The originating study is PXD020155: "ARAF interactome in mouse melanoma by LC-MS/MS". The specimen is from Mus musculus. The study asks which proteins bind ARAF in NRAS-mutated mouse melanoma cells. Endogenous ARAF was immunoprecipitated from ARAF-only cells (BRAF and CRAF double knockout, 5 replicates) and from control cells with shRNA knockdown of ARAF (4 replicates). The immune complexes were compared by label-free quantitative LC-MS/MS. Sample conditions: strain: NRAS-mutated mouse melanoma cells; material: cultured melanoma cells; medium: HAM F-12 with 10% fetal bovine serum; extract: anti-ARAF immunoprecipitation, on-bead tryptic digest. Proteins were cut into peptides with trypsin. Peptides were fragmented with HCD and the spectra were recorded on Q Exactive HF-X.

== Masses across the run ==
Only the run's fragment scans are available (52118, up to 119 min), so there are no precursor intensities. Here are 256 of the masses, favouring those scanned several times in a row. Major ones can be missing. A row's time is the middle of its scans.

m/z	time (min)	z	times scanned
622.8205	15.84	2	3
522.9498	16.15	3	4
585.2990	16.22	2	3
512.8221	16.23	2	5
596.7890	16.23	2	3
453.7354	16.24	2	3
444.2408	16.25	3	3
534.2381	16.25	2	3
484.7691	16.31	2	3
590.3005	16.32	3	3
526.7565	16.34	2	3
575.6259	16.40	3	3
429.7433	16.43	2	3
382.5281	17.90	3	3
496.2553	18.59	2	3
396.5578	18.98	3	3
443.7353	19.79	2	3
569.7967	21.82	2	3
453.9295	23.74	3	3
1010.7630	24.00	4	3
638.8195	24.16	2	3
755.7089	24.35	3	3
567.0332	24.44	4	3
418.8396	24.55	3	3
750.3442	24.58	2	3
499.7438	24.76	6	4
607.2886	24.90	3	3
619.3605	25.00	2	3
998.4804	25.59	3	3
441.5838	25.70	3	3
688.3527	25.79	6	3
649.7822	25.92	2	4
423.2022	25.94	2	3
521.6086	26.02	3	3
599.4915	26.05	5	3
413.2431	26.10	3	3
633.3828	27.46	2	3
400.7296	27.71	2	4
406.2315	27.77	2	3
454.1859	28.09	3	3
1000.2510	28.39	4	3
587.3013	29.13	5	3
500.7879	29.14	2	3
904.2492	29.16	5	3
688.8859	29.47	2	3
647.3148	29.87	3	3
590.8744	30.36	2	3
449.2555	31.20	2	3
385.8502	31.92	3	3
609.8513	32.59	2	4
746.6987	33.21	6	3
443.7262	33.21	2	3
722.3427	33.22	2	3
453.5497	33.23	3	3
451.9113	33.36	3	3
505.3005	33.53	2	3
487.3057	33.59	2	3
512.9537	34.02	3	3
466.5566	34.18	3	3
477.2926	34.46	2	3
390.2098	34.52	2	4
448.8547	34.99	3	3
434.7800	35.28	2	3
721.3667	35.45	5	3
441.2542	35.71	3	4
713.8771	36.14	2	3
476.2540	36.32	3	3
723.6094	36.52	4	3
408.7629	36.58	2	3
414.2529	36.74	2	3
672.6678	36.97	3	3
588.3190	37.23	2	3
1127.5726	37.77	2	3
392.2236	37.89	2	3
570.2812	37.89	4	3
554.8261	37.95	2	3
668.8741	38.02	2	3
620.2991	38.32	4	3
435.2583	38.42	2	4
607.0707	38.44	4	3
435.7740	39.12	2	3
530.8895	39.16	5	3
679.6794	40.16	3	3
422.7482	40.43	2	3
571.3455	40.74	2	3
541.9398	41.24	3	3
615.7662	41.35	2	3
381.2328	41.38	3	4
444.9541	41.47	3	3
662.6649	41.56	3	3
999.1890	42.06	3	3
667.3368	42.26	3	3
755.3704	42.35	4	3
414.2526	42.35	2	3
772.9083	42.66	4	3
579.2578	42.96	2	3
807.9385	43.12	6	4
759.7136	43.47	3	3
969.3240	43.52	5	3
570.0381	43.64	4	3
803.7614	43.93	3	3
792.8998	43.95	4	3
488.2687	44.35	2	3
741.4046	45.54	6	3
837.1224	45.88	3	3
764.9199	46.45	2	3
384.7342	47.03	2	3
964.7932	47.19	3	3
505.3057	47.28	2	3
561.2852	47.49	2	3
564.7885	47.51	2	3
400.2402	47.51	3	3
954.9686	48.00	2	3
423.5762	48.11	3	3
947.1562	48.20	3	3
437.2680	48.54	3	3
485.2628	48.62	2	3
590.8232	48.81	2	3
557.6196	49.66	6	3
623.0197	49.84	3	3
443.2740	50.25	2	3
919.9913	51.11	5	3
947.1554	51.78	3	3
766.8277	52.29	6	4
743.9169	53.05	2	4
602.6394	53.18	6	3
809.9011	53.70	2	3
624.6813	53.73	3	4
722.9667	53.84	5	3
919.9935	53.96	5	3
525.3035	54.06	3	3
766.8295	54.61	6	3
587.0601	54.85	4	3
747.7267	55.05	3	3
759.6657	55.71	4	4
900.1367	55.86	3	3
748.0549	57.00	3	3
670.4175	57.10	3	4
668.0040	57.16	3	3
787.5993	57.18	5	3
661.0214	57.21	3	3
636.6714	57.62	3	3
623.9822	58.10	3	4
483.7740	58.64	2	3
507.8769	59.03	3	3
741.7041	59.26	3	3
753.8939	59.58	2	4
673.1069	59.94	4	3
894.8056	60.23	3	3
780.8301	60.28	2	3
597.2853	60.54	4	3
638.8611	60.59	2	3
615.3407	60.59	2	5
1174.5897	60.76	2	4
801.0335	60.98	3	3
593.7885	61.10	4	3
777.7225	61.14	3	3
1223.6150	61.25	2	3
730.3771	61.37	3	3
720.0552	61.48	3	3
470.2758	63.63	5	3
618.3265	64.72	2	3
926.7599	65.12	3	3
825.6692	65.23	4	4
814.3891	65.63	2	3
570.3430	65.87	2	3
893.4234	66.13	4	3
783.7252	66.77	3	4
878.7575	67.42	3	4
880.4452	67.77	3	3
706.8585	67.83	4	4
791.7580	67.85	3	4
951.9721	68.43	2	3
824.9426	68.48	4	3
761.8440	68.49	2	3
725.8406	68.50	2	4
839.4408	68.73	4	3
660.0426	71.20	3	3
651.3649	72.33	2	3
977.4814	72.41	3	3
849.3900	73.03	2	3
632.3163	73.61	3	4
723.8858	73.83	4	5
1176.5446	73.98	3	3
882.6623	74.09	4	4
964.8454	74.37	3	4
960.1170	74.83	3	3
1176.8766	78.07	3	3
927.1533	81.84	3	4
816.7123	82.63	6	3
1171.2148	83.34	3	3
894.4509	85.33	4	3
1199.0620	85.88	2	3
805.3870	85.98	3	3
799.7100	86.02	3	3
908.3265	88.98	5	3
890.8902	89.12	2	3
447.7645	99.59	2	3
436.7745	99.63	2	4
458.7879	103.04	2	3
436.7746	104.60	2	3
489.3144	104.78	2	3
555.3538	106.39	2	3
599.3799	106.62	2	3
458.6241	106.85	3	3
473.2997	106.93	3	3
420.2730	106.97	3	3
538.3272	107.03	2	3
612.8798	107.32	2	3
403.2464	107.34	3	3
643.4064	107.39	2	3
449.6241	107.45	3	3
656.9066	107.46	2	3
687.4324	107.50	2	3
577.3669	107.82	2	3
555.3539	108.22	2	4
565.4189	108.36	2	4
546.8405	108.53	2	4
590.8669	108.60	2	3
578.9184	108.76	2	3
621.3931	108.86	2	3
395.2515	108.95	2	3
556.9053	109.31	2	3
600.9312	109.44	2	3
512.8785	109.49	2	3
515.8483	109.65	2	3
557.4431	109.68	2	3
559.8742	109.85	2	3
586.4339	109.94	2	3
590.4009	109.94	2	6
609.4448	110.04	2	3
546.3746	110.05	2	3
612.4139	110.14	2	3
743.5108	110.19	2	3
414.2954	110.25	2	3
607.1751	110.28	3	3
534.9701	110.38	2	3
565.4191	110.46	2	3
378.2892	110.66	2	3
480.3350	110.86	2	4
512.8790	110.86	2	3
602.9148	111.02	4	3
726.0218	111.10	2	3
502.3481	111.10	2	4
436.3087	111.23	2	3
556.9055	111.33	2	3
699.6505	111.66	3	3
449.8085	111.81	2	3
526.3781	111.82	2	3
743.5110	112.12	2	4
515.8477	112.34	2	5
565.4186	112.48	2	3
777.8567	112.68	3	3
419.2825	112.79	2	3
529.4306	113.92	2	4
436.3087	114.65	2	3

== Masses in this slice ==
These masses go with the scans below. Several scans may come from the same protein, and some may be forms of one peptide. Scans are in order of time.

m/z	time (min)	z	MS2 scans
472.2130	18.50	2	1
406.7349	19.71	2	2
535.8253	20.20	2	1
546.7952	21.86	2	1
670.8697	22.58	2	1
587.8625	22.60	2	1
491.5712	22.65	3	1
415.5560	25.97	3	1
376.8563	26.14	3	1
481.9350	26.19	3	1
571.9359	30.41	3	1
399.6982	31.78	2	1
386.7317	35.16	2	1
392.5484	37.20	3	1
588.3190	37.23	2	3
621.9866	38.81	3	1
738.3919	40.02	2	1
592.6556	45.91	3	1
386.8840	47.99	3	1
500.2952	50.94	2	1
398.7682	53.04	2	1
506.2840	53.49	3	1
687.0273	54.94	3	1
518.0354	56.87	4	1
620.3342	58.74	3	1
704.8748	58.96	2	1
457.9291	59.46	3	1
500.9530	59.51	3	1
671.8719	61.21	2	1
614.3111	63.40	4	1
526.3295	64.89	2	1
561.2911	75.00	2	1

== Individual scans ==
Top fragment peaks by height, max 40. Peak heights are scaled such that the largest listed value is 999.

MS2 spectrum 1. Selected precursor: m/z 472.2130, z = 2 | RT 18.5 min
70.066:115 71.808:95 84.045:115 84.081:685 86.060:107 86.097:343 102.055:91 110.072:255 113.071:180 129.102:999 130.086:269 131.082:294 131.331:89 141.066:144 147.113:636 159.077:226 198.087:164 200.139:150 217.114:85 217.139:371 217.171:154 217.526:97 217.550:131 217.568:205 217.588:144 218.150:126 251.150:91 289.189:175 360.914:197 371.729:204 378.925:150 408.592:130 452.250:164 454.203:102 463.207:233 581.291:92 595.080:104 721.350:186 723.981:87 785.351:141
Match: GTGM[Oxidation]EYAAK
How sure: 99%
From: Death-associated protein kinase 3 (Dapk3, O54784)
Annotation: {"imm. E-H2O": 84.045, "imm. K-NH3": 84.081, "imm. E": 102.055, "y1-H2O": 129.102, "y1-NH3": 130.086, "a2": 131.082, "b2-H2O": 141.066, "y1": 147.113, "b2": 159.077, "b3-H2O": 198.087, "y2-H2O": 200.139, "y2": 218.150, "y3": 289.189, "y4": 452.250, "parent-H2O^2": 463.207, "y5": 581.291, "y7-CH4SO": 721.350, "y7": 785.351}

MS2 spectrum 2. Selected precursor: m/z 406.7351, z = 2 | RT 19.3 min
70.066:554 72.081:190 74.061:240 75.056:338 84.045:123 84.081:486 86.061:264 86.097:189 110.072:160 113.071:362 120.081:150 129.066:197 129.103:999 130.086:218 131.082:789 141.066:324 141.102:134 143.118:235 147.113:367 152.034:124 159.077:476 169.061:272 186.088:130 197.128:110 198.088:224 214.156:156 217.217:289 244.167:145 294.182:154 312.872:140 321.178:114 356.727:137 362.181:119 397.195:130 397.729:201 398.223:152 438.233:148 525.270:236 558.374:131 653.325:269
Match: unknown

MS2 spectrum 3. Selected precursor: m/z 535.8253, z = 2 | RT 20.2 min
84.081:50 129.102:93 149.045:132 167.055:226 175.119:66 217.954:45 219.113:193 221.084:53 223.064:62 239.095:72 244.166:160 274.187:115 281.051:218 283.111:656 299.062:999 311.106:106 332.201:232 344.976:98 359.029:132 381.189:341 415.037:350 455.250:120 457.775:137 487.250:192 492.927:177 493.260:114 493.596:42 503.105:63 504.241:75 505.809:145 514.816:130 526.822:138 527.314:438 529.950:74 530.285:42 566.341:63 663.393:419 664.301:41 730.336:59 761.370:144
Match: IREIREVR
How sure: 90%
From: SPRY domain containing 3 (Spryd3, E9Q9B3)
Annotation: {"y1": 175.119, "y2": 274.187, "parent-H2O^2": 526.822, "parent-NH3^2": 527.314}

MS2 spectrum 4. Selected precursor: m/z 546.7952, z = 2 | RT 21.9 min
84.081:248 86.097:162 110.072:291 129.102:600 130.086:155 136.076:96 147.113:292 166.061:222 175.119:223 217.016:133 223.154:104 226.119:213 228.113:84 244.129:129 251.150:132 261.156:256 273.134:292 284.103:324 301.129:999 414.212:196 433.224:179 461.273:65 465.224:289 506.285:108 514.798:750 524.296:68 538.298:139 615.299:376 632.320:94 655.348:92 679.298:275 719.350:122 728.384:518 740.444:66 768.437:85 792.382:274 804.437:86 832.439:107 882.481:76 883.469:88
Match: RM[Oxidation]QSLSLNK
How sure: 99%
From: 28 kDa heat- and acid-stable phosphoprotein (Pdap1, Q3UHX2)
Annotation: {"imm. K-NH3": 84.081, "imm. L/I": 86.097, "y1-H2O": 129.102, "y1-NH3": 130.086, "y1": 147.113, "y2-NH3": 244.129, "y2": 261.156, "y4": 461.273, "parent-CH4SO^2": 514.798, "b5-NH3": 615.299, "b5": 632.320, "b6-CH4SO": 655.348, "b6": 719.350, "b7-CH4SO": 768.437, "a7": 804.437, "b7": 832.439, "b8-CH4SO": 882.481}

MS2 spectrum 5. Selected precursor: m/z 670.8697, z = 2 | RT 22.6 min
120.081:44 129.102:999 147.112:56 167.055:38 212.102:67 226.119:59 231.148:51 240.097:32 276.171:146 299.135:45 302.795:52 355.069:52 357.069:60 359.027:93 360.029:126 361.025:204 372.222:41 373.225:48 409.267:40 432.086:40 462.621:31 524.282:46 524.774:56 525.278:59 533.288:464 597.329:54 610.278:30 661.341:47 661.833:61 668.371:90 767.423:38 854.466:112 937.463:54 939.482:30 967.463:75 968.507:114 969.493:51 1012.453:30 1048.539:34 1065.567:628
Match: FKPNSVTYRTK
How sure: 99%
From: ATP-dependent RNA helicase DHX30 (Dhx30, Q99PU8)
Annotation: {"imm. F": 120.081, "y1-H2O": 129.102, "y1": 147.112, "internal PN": 212.102, "b2": 276.171, "internal PNS": 299.135, "b3": 373.225, "y9-H2O^2": 524.282, "y9-NH3^2": 524.774, "y9-NH3^2+i": 525.278, "y9^2": 533.288, "y10^2": 597.329, "y5": 668.371, "y7": 854.466, "b8": 937.463, "y8": 968.507, "y9-NH3": 1048.539, "y9": 1065.567}

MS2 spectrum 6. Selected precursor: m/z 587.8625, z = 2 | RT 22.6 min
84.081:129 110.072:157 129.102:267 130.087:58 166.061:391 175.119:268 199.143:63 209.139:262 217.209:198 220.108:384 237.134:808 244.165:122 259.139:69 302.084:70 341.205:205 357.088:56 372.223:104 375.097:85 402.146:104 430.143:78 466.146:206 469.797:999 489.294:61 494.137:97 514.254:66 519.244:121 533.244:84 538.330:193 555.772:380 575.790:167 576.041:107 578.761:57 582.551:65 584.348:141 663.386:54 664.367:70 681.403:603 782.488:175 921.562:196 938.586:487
Match: VHPAVVIRQR
How sure: 90%
From: Large ribosomal subunit protein uL14 (Rpl23, P62830)
Annotation: {"imm. H": 110.072, "y1": 175.119, "internal VV": 199.143, "a2": 209.139, "b2": 237.134, "y8^2": 469.797, "y9^2": 538.330, "y8-NH3": 921.562, "y8": 938.586}

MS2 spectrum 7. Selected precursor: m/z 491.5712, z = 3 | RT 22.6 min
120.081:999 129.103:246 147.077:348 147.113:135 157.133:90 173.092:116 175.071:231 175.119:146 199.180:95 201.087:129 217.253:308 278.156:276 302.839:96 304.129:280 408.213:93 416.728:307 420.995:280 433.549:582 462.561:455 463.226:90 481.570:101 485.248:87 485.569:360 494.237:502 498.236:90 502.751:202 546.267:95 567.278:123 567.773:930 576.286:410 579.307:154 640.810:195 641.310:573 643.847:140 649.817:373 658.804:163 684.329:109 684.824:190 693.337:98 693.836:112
Match: SSFFGDRGSGSRGR
How sure: 90%
From: ATP-dependent RNA helicase DDX3X (Ddx3x, Q62167)
Annotation: {"imm. F": 120.081, "a2": 147.077, "b2": 175.071, "y1": 175.119, "b3-H2O": 304.129, "y8-NH3^2": 408.213, "y8^2": 416.728, "y12^3": 433.549, "y13^3": 462.561, "parent-H2O^3": 485.569, "y10-NH3^2": 494.237, "y10^2": 502.751, "y11-H2O^2": 567.278, "y11-NH3^2": 567.773, "y11^2": 576.286, "y12-H2O^2": 640.810, "y12-NH3^2": 641.310, "y12^2": 649.817, "y13-H2O^2": 684.329, "y13-NH3^2": 684.824, "y13^2": 693.337, "y13^2+i": 693.836}

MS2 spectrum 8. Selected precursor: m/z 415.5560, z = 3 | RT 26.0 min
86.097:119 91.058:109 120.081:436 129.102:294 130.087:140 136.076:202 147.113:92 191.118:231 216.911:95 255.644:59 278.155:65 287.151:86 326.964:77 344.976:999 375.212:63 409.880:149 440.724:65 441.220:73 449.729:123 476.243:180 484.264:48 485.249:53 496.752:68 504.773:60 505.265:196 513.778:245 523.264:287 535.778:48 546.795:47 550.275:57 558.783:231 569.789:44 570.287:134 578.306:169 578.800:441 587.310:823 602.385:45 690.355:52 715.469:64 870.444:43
Match: AFRYQERFK
How sure: 99%
From: SPRY domain containing 3 (Spryd3, E9Q9B3)
Annotation: {"imm. F": 120.081, "y1-H2O": 129.102, "y1-NH3": 130.087, "imm. Y": 136.076, "y1": 147.113, "a2": 191.118, "b3": 375.212, "parent-NH3^3": 409.880, "b7^2": 476.243, "y7-H2O^2": 504.773, "y7-NH3^2": 505.265, "y7^2": 513.778, "y8-H2O^2": 578.306, "y8-NH3^2": 578.800, "y8^2": 587.310, "y5-NH3": 690.355, "y6": 870.444}

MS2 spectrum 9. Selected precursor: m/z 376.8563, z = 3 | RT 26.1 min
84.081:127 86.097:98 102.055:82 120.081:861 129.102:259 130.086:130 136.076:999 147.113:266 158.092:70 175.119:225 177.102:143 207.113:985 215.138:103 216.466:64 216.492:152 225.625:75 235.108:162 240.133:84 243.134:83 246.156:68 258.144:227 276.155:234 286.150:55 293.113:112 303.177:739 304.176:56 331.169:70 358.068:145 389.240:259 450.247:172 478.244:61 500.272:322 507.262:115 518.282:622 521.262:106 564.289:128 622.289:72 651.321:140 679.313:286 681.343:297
Match: SSRFSGGFGAR
How sure: 99%
From: ATP-dependent RNA helicase DDX3X (Ddx3x, Q62167)
Annotation: {"imm. F": 120.081, "y1-NH3": 158.092, "y1": 175.119, "y4^2": 225.625, "y2": 246.156, "y3-NH3": 286.150, "y3": 303.177, "b3": 331.169, "y4": 450.247, "b4": 478.244, "y5": 507.262, "y10^2": 521.262, "y6": 564.289, "b6": 622.289, "y7": 651.321, "b7": 679.313}

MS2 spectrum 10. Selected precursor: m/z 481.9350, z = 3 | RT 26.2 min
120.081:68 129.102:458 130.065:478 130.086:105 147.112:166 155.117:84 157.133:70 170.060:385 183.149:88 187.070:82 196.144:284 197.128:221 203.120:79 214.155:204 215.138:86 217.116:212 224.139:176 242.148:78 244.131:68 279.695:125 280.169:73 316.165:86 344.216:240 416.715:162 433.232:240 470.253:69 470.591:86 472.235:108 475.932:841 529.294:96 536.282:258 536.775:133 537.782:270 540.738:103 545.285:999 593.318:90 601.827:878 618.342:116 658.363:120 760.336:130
Match: QLIESADEVRRK
How sure: 99%
From: Transcription initiation factor TFIID subunit 1 (Taf1, Q80UV9)
Annotation: {"y1-H2O": 129.102, "y1-NH3": 130.086, "y1": 147.112, "internal AD": 187.070, "a2": 214.155, "b2-H2O": 224.139, "b2": 242.148, "y4^2": 279.695, "y5^2": 344.216, "parent-H2O^3": 475.932, "y9-H2O^2": 536.282, "y9-NH3^2": 536.775, "y9^2": 545.285, "y10-NH3^2": 593.318, "y10^2": 601.827, "y11^2": 658.363}

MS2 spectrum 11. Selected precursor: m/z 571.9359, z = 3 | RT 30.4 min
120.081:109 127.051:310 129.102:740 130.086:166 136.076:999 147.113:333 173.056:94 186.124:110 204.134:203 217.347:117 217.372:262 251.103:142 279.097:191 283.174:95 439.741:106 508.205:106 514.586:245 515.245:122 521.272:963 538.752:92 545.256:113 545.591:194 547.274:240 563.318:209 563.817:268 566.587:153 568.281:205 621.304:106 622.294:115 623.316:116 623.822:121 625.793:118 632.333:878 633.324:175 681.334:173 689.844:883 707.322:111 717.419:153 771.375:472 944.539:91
Match: GDYDGIGGRGDRSGFGK
How sure: 90%
From: ATP-dependent RNA helicase DDX3X (Ddx3x, Q62167)
Annotation: {"imm. F": 120.081, "y1-H2O": 129.102, "y1-NH3": 130.086, "imm. Y": 136.076, "y1": 147.113, "b2": 173.056, "y2-H2O": 186.124, "y2": 204.134, "internal DY-CO": 251.103, "internal DY": 279.097, "y15^3": 514.586, "y11^2": 547.274, "y13-NH3^2": 623.822, "y13^2": 632.333, "y14-NH3^2": 681.334, "y14^2": 689.844, "y15^2": 771.375}

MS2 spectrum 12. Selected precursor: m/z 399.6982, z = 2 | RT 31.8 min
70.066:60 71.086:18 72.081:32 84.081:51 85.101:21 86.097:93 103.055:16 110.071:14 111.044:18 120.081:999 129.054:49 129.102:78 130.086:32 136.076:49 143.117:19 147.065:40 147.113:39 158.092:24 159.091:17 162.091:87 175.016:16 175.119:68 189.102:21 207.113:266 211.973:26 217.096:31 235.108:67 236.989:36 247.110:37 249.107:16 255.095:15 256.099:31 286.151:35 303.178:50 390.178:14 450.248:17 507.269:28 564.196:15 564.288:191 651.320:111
Relative to scan 9, the neutral mass is about 330.17 Da lighter. Shared peaks include that scan's y1, y3, y4, y5, y6 and y7.
Match: FSGGFGAR
How sure: 99%
From: ATP-dependent RNA helicase DDX3X (Ddx3x, Q62167) (or a close relative)
Annotation: {"imm. F": 120.081, "y1-NH3": 158.092, "y1": 175.119, "a2": 207.113, "b2-H2O": 217.096, "b2": 235.108, "y3-NH3": 286.151, "y3": 303.178, "y4": 450.248, "y5": 507.269, "y6": 564.288, "y7": 651.320}

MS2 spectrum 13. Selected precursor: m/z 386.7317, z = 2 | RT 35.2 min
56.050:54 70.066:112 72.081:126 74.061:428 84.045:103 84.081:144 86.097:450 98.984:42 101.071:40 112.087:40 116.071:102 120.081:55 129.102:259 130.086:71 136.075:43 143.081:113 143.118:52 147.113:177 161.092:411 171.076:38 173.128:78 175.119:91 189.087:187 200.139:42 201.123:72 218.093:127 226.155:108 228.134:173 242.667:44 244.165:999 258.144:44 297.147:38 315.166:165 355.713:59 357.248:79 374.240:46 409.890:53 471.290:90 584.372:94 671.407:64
Match: TSINIPK
How sure: 99%
From: Activating signal cointegrator 1 complex subunit 1 (Ascc1, Q9D8Z1)
Annotation: {"imm. P": 70.066, "a1": 74.061, "imm. K-NH3": 84.081, "imm. L/I": 86.097, "y1-H2O": 129.102, "y1-NH3": 130.086, "y1": 147.113, "a2": 161.092, "b2-H2O": 171.076, "internal SI-CO": 173.128, "b2": 189.087, "internal IN-CO": 200.139, "internal SI": 201.123, "y2-H2O": 226.155, "internal IN": 228.134, "y2": 244.165, "internal SIN": 315.166, "y3": 357.248, "y4": 471.290, "y5": 584.372, "y6": 671.407}

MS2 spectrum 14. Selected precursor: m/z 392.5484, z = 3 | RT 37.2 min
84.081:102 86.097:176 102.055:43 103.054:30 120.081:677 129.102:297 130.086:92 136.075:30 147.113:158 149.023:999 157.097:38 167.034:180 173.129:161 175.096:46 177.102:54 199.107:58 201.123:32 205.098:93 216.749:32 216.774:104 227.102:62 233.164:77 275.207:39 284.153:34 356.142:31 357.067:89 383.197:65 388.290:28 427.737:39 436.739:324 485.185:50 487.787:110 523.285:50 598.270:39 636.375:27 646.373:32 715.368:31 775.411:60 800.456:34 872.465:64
Match: FGVPEEEIKK
How sure: 99%
From: Transcription initiation factor TFIID subunit 1 (Taf1, Q80UV9)
Annotation: {"imm. K-NH3": 84.081, "imm. L/I": 86.097, "imm. E": 102.055, "imm. F": 120.081, "y1-H2O": 129.102, "y1-NH3": 130.086, "y1": 147.113, "a2": 177.102, "b2": 205.098, "y2": 275.207, "internal PEE": 356.142, "y3": 388.290, "y7-H2O^2": 427.737, "y7^2": 436.739, "internal PEEE": 485.185, "internal PEEEI": 598.270, "y5": 646.373, "y6": 775.411, "y7": 872.465}

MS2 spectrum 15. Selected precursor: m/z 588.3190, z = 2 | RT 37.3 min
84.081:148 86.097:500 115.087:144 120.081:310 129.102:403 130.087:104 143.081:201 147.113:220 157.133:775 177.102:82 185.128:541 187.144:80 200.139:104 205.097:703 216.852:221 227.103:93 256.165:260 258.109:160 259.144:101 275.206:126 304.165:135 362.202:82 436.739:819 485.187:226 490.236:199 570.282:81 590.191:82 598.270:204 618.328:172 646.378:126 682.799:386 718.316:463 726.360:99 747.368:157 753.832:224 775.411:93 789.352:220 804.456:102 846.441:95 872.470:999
The same neutral mass as scan 14, in a different charge state and at about the same time. Shared peaks include that scan's b2, y1, y2, y5, y6, y7 and y7^2.
Match: FGVPEEEIKK
How sure: 99%
From: Transcription initiation factor TFIID subunit 1 (Taf1, Q80UV9)
Annotation: {"imm. K-NH3": 84.081, "imm. L/I": 86.097, "imm. F": 120.081, "y1-H2O": 129.102, "y1-NH3": 130.087, "y1": 147.113, "a2": 177.102, "b2": 205.097, "internal PE": 227.103, "y2": 275.206, "b3": 304.165, "y7^2": 436.739, "internal PEEE": 485.187, "internal PEEEI": 598.270, "y5": 646.378, "y6": 775.411, "y7": 872.470}

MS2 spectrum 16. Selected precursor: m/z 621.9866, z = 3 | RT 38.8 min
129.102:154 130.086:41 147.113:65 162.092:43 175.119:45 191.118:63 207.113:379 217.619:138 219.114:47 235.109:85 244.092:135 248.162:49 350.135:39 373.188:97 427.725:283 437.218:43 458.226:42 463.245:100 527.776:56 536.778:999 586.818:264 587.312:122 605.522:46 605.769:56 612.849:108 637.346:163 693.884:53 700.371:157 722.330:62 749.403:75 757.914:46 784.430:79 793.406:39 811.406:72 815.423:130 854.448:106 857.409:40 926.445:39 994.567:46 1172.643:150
Match: SFDQLTPEESKERLGK
How sure: 90%
From: Calumenin (Calu, O35887)
Annotation: {"y1-H2O": 129.102, "y1-NH3": 130.086, "y1": 147.113, "a2": 207.113, "b2": 235.109, "b3": 350.135, "internal DQLT": 458.226, "y10^2": 586.818, "y11^2": 637.346, "y12^2": 693.884, "y13-NH3^2": 749.403, "y13^2": 757.914, "y14^2": 815.423}

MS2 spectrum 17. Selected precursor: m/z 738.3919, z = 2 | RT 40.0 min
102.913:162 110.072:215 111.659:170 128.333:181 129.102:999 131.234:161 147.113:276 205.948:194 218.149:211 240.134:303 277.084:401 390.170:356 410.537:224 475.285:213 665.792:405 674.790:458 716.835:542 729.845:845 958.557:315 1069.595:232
Match: M[Oxidation]EIQEIQLKEAK
How sure: 75%
Runners-up: M[Oxidation]ELQEIQLKEAK (prob. 25%)
These differ only by I and L, which have the same mass.
From: Tropomyosin alpha-1 chain (Tpm1, P58771) (or a close relative)
Annotation (first sequence): {"y1-H2O": 129.102, "y1": 147.113, "y2": 218.149, "b2": 277.084, "b3": 390.170, "y4": 475.285, "y8": 958.557, "y9-NH3": 1069.595}

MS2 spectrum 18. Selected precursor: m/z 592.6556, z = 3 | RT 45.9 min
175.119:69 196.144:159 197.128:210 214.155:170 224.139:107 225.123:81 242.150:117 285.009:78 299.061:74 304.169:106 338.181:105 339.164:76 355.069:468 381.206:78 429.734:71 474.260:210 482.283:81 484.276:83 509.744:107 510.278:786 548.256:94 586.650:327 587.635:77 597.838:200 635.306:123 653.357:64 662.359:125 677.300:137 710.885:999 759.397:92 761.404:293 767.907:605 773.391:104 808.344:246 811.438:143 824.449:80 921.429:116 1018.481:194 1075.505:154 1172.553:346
Match: QLNPENIRPGGPAGLSR
How sure: 99%
From: ATP-dependent RNA helicase DHX30 (Dhx30, Q99PU8)
Annotation: {"y1": 175.119, "a2": 214.155, "b2-H2O": 224.139, "b2-NH3": 225.123, "b2": 242.150, "b3-H2O": 338.181, "b3-NH3": 339.164, "b8-H2O^2": 474.260, "y10^2": 484.276, "parent-H2O^3": 586.650, "y12^2": 597.838, "y13-H2O^2": 653.357, "y13^2": 662.359, "y14^2": 710.885, "y15-NH3^2": 759.397, "y15^2": 767.907, "y9": 811.438, "y16^2": 824.449}

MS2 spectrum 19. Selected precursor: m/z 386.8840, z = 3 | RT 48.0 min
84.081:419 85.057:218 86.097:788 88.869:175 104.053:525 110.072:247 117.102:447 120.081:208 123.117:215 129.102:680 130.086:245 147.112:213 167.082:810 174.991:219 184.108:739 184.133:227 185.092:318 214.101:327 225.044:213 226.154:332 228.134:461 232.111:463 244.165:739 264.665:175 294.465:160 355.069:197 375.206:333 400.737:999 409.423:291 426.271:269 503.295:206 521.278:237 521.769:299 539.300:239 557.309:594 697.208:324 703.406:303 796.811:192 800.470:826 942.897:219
Match: VQMPSLKMPK
How sure: 99%
From: AHNAK nucleoprotein 2 (Ahnak2, A0A7N9VR94)
Annotation: {"imm. K-NH3": 84.081, "imm. L/I": 86.097, "imm. M": 104.053, "y1-H2O": 129.102, "y1-NH3": 130.086, "y1": 147.112, "internal PS-H2O": 167.082, "internal PS": 185.092, "y2-H2O": 226.154, "b2": 228.134, "y2": 244.165, "y3": 375.206, "y7^2": 400.737, "internal PSLK": 426.271, "y4": 503.295, "y9-H2O^2": 521.278, "y9-NH3^2": 521.769, "internal PSLKM": 557.309, "y6": 703.406, "y7": 800.470}

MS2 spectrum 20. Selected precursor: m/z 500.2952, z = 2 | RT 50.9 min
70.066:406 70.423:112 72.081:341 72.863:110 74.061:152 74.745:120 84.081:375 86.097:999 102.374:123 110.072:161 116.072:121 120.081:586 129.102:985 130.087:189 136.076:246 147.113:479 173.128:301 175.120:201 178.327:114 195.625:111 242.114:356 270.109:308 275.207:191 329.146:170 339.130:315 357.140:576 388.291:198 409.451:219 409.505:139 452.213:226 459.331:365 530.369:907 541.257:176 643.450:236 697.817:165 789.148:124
Match: DGPVATALKK
How sure: 95%
From: Histone deacetylase 4 (Hdac4, Q6NZM9)
Annotation: {"imm. P": 70.066, "imm. V": 72.081, "imm. T": 74.061, "imm. K-NH3": 84.081, "imm. L/I": 86.097, "y1-H2O": 129.102, "y1-NH3": 130.087, "y1": 147.113, "a3": 242.114, "b3": 270.109, "y2": 275.207, "y3": 388.291, "y4": 459.331, "b6": 541.257}

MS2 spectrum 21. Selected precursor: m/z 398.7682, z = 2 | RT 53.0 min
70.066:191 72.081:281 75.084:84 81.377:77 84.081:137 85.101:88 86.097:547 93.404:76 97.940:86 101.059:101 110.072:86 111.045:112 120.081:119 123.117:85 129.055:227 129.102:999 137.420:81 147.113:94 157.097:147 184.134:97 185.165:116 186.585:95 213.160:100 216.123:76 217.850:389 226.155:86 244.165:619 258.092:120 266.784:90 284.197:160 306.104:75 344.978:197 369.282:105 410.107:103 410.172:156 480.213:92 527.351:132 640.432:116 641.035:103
Match: GVLVALPK
How sure: 95%
From: E3 ubiquitin-protein ligase RNF10 (Rnf10, Q3UIW5)
Annotation: {"imm. P": 70.066, "imm. V": 72.081, "imm. K-NH3": 84.081, "imm. L/I": 86.097, "a2": 129.102, "y1": 147.113, "b2": 157.097, "internal VL-CO": 185.165, "internal VL": 213.160, "y2-H2O": 226.155, "y2": 244.165, "internal LVA": 284.197, "y5": 527.351, "y6": 640.432}

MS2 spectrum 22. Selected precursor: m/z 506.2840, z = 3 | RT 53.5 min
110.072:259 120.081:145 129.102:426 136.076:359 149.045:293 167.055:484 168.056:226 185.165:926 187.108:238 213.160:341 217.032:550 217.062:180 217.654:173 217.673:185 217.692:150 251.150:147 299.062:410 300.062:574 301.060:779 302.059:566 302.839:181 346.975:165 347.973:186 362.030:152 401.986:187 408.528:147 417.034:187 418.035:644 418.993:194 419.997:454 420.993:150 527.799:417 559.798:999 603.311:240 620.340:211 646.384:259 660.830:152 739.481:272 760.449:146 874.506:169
Match: VIVSPM[Oxidation]DLETIRK
How sure: 90%
From: Transcription initiation factor TFIID subunit 1 (Taf1, Q80UV9)
Annotation: {"y1-H2O": 129.102, "a2": 185.165, "b2": 213.160, "y9-CH4SO^2": 527.799, "y9^2": 559.798, "y10^2": 603.311, "y5": 646.384, "y7": 874.506}

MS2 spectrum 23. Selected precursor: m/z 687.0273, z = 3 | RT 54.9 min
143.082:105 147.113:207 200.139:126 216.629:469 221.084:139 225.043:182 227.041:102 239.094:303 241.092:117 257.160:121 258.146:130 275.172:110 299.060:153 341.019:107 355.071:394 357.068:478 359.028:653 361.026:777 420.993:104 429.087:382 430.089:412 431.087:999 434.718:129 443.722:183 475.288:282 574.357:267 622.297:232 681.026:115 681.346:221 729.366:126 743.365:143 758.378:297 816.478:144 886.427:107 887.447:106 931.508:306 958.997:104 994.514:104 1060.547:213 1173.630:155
Match: AAEDRSKQLEDELVSLQK
How sure: 99%
From: Tropomyosin alpha-1 chain (Tpm1, P58771)
Annotation: {"b2": 143.082, "y1": 147.113, "y2-H2O": 257.160, "y2-NH3": 258.146, "y2": 275.172, "b8-H2O^2": 434.718, "b8^2": 443.722, "y4": 475.288, "y5": 574.357, "b11^2": 622.297, "parent-H2O^3": 681.026, "parent-NH3^3": 681.346, "b13^2": 743.365, "b7": 758.378, "y7": 816.478, "b8": 886.427, "y8": 931.508, "y16^2": 958.997, "y17^2": 994.514, "y9": 1060.547, "y10": 1173.630}

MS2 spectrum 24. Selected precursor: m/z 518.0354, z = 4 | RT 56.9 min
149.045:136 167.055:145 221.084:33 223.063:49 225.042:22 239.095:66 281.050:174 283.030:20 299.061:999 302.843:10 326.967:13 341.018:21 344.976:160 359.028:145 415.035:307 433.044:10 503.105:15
Match: RIAHFDLKPENIM[Oxidation]LLDK
How sure: 60%
From: Death-associated protein kinase 3 (Dapk3, O54784), if the peptide is right
Annotation: -

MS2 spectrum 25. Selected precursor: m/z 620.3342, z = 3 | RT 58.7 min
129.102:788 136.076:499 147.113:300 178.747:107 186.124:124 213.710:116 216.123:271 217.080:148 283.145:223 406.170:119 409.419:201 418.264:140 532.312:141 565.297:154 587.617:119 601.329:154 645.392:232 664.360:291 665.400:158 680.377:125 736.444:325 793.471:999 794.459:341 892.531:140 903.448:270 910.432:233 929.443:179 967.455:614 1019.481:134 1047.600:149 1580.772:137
Match: LNRLPAAGVGDMVM[Oxidation]ATVK
How sure: 95%
From: Large ribosomal subunit protein uL14 (Rpl23, P62830)
Annotation: {"y1-H2O": 129.102, "y1": 147.113, "y4": 418.264, "y5": 565.297, "y6": 664.360, "b6": 665.400, "b7": 736.444, "b8": 793.471, "b9": 892.531, "y8": 910.432, "y9": 967.455}

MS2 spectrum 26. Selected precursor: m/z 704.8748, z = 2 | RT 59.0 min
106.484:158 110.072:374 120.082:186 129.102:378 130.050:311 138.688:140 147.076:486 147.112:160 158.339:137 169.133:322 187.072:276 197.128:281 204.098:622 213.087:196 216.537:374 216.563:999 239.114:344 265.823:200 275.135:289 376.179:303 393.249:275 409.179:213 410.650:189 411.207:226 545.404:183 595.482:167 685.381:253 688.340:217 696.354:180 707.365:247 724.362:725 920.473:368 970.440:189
Match: not identified

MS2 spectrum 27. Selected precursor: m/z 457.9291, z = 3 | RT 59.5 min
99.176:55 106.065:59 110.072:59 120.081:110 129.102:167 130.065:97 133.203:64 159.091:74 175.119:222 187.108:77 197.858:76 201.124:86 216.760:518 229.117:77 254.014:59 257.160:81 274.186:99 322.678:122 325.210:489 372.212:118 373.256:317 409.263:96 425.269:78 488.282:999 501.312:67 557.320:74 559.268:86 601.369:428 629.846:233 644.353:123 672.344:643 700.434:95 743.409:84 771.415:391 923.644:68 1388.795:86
Match: LSRWEVIDVVR
How sure: 99%
From: Transcription initiation factor TFIID subunit 1 (Taf1, Q80UV9)
Annotation: {"imm. W": 159.091, "y1": 175.119, "b2": 201.124, "internal EV": 229.117, "y2-NH3": 257.160, "y2": 274.186, "y3": 373.256, "y4": 488.282, "y5": 601.369, "y10^2": 629.846, "a5": 644.353, "b5": 672.344, "y6": 700.434, "b6": 771.415}

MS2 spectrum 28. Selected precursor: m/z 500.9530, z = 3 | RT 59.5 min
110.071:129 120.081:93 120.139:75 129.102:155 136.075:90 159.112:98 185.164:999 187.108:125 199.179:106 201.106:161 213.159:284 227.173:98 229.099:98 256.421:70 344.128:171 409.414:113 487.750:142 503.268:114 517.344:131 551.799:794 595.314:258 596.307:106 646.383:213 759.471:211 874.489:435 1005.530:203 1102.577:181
Against scan 22, this peptide measures about 15.99 Da lighter. Recurring here: that scan's b2, y5 and y7. Moved by the same mass, divided by the ion's charge: scan 22's y9^2 to 551.799, y10^2 to 595.314.
Match: VIVSPMDLETIRK
How sure: 99%
From: Transcription initiation factor TFIID subunit 1 (Taf1, Q80UV9)
Annotation: {"y1-H2O": 129.102, "internal VS-CO": 159.112, "a2": 185.164, "internal VS": 187.108, "internal PM-CO": 201.106, "b2": 213.159, "internal PM": 229.099, "internal PMD": 344.128, "y8^2": 503.268, "y4": 517.344, "y9^2": 551.799, "y10^2": 595.314, "y5": 646.383, "y6": 759.471, "y7": 874.489, "y8": 1005.530, "y9": 1102.577}

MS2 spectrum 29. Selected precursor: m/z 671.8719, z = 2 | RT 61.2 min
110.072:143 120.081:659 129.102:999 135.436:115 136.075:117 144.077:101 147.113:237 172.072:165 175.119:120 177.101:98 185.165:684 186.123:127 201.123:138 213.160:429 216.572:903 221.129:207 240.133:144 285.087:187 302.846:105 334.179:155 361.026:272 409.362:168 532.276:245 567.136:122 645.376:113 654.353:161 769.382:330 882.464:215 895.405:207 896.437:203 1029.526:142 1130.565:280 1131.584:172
Match: VITFIDLAGHEK
How sure: 99%
From: GTP-binding protein 1 (Gtpbp1, O08582)
Annotation: {"imm. H": 110.072, "imm. F": 120.081, "y1-H2O": 129.102, "y1": 147.113, "a2": 185.165, "b2": 213.160, "y6": 654.353, "y7": 769.382, "y8": 882.464, "y9": 1029.526, "y10": 1130.565}

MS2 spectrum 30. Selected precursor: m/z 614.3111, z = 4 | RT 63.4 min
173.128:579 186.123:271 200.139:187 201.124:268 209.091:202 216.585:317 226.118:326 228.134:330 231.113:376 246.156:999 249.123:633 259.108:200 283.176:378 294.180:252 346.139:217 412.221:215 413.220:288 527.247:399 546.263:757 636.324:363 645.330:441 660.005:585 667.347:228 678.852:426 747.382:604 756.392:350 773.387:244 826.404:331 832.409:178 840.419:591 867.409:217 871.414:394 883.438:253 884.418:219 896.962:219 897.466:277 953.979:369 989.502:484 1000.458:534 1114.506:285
Match: EFSLAGGIWHGRAEGLQVGQDAR
How sure: 90%
From: Isoform 2 of Ataxin-2-like protein (Atxn2l, Q7TQH0-2) (or a close relative)
Annotation: {"internal SL-CO": 173.128, "internal QV-CO": 200.139, "internal SL": 201.124, "internal QV": 228.134, "y2": 246.156, "a2": 249.123, "b2-H2O": 259.108, "b3-H2O": 346.139, "y5": 546.263, "y18^3": 636.324, "y6": 645.330, "y19^3": 660.005, "y13^2": 678.852, "y14^2": 747.382, "y7": 773.387, "y15^2": 840.419, "y16^2": 896.962, "y16^2+i": 897.466, "y18^2": 953.979, "y19^2": 989.502}

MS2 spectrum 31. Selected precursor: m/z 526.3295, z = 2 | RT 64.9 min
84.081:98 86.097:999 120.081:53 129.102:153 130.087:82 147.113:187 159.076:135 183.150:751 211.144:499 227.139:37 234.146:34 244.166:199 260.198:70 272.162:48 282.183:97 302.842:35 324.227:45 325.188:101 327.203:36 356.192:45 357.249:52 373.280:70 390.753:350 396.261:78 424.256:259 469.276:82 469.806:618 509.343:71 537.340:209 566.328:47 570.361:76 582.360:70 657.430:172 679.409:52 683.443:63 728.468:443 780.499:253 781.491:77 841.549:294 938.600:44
Match: TGIPLNVLPK
How sure: 99%
From: Protein LTV1 homolog (Ltv1, Q6NSQ7)
Annotation: {"imm. K-NH3": 84.081, "imm. L/I": 86.097, "y1-H2O": 129.102, "y1-NH3": 130.087, "y1": 147.113, "b2": 159.076, "y2-NH3": 227.139, "y2": 244.166, "b3": 272.162, "internal PLN": 325.188, "internal LNV": 327.203, "y3": 357.249, "y7^2": 390.753, "internal PLNV": 424.256, "internal PLNVL": 537.340, "y5": 570.361, "y6": 683.443, "y7": 780.499}
Probable co-eluting peptide: LPLAGQVLLK (2+), giving b2 211.144, y2 260.198, b3 324.227, y3 373.280, y6 657.430, b7 679.409, y7 728.468, y8 841.549, y9 938.600

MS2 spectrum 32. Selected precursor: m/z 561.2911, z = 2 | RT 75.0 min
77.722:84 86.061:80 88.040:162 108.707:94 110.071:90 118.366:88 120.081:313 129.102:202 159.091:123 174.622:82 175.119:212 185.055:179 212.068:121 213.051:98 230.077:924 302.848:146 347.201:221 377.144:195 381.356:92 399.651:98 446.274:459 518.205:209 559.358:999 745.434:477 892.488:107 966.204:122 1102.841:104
Match: DNFWLVTAR
How sure: 99%
From: Mediator of RNA polymerase II transcription subunit 12 (Med12, A2AGH6)
Annotation: {"a1": 88.040, "imm. F": 120.081, "imm. W": 159.091, "y1": 175.119, "b2-H2O": 212.068, "b2-NH3": 213.051, "b2": 230.077, "y3": 347.201, "b3": 377.144, "y4": 446.274, "y5": 559.358, "y6": 745.434, "y7": 892.488}

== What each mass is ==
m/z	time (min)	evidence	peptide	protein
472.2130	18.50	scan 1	GTGM[Oxidation]EYAAK	Dapk3
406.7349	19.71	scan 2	unknown	-
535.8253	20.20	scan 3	IREIREVR	Spryd3
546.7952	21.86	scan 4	RM[Oxidation]QSLSLNK	Pdap1
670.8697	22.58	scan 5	FKPNSVTYRTK	Dhx30
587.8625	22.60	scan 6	VHPAVVIRQR	Rpl23
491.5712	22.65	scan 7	SSFFGDRGSGSRGR	Ddx3x
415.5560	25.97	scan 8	AFRYQERFK	Spryd3
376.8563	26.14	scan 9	SSRFSGGFGAR	Ddx3x
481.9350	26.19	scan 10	QLIESADEVRRK	Taf1
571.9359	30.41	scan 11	GDYDGIGGRGDRSGFGK	Ddx3x
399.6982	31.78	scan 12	FSGGFGAR	Ddx3x (or a close relative)
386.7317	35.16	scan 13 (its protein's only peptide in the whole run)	TSINIPK	Ascc1 (rests on one peptide)
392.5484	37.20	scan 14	FGVPEEEIKK	Taf1
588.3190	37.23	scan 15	FGVPEEEIKK	Taf1
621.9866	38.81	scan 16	SFDQLTPEESKERLGK	Calu
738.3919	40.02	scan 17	M[Oxidation]EIQEIQLKEAK (I or L uncertain)	Tpm1 (or a close relative)
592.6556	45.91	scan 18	QLNPENIRPGGPAGLSR	Dhx30
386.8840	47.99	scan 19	VQMPSLKMPK	Ahnak2
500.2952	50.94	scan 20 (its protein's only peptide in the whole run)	DGPVATALKK	Hdac4 (rests on one peptide)
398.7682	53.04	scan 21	GVLVALPK	Rnf10
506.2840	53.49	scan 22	VIVSPM[Oxidation]DLETIRK	Taf1
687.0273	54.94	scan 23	AAEDRSKQLEDELVSLQK	Tpm1
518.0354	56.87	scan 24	RIAHFDLKPENIM[Oxidation]LLDK (uncertain)	Dapk3, if the peptide is right
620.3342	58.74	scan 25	LNRLPAAGVGDMVM[Oxidation]ATVK	Rpl23
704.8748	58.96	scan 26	unknown	-
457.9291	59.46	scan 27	LSRWEVIDVVR	Taf1
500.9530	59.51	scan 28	VIVSPMDLETIRK	Taf1
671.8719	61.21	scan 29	VITFIDLAGHEK	Gtpbp1
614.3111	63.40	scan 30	EFSLAGGIWHGRAEGLQVGQDAR	Atxn2l (or a close relative)
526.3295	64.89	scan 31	TGIPLNVLPK	Ltv1
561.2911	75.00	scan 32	DNFWLVTAR	Med12

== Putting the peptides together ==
- Scans 3 and 8: 2 peptides of SPRY domain containing 3 (Spryd3, E9Q9B3). These scans cover residues 31-47 of its 442 residues.
- Scans 5 and 18: 2 peptides of ATP-dependent RNA helicase DHX30 (Dhx30, Q99PU8). These scans cover residues 190-206 and 1064-1074 of its 1217 residues.
- Scans 6 and 25: 2 peptides of Large ribosomal subunit protein uL14 (Rpl23, P62830). These scans cover residues 49-66 and 76-85 of its 140 residues.
- Scans 7, 9, 11 and 12: 4 peptides of ATP-dependent RNA helicase DDX3X (Ddx3x, Q62167). These scans cover residues 82-95, 102-118 and 590-600 of its 662 residues. 1 of the peptides could also come from a close relative.
- Scans 10, 14, 15, 22, 27 and 28: 4 peptides of Transcription initiation factor TFIID subunit 1 (Taf1, Q80UV9). These scans cover residues 1031-1051, 1349-1360 and 1564-1576 of its 1891 residues.
- Scans 17 and 23: 2 peptides of Tropomyosin alpha-1 chain (Tpm1, P58771). These scans cover residues 31-48 and 141-152 of its 284 residues. 1 of the peptides could also come from a close relative.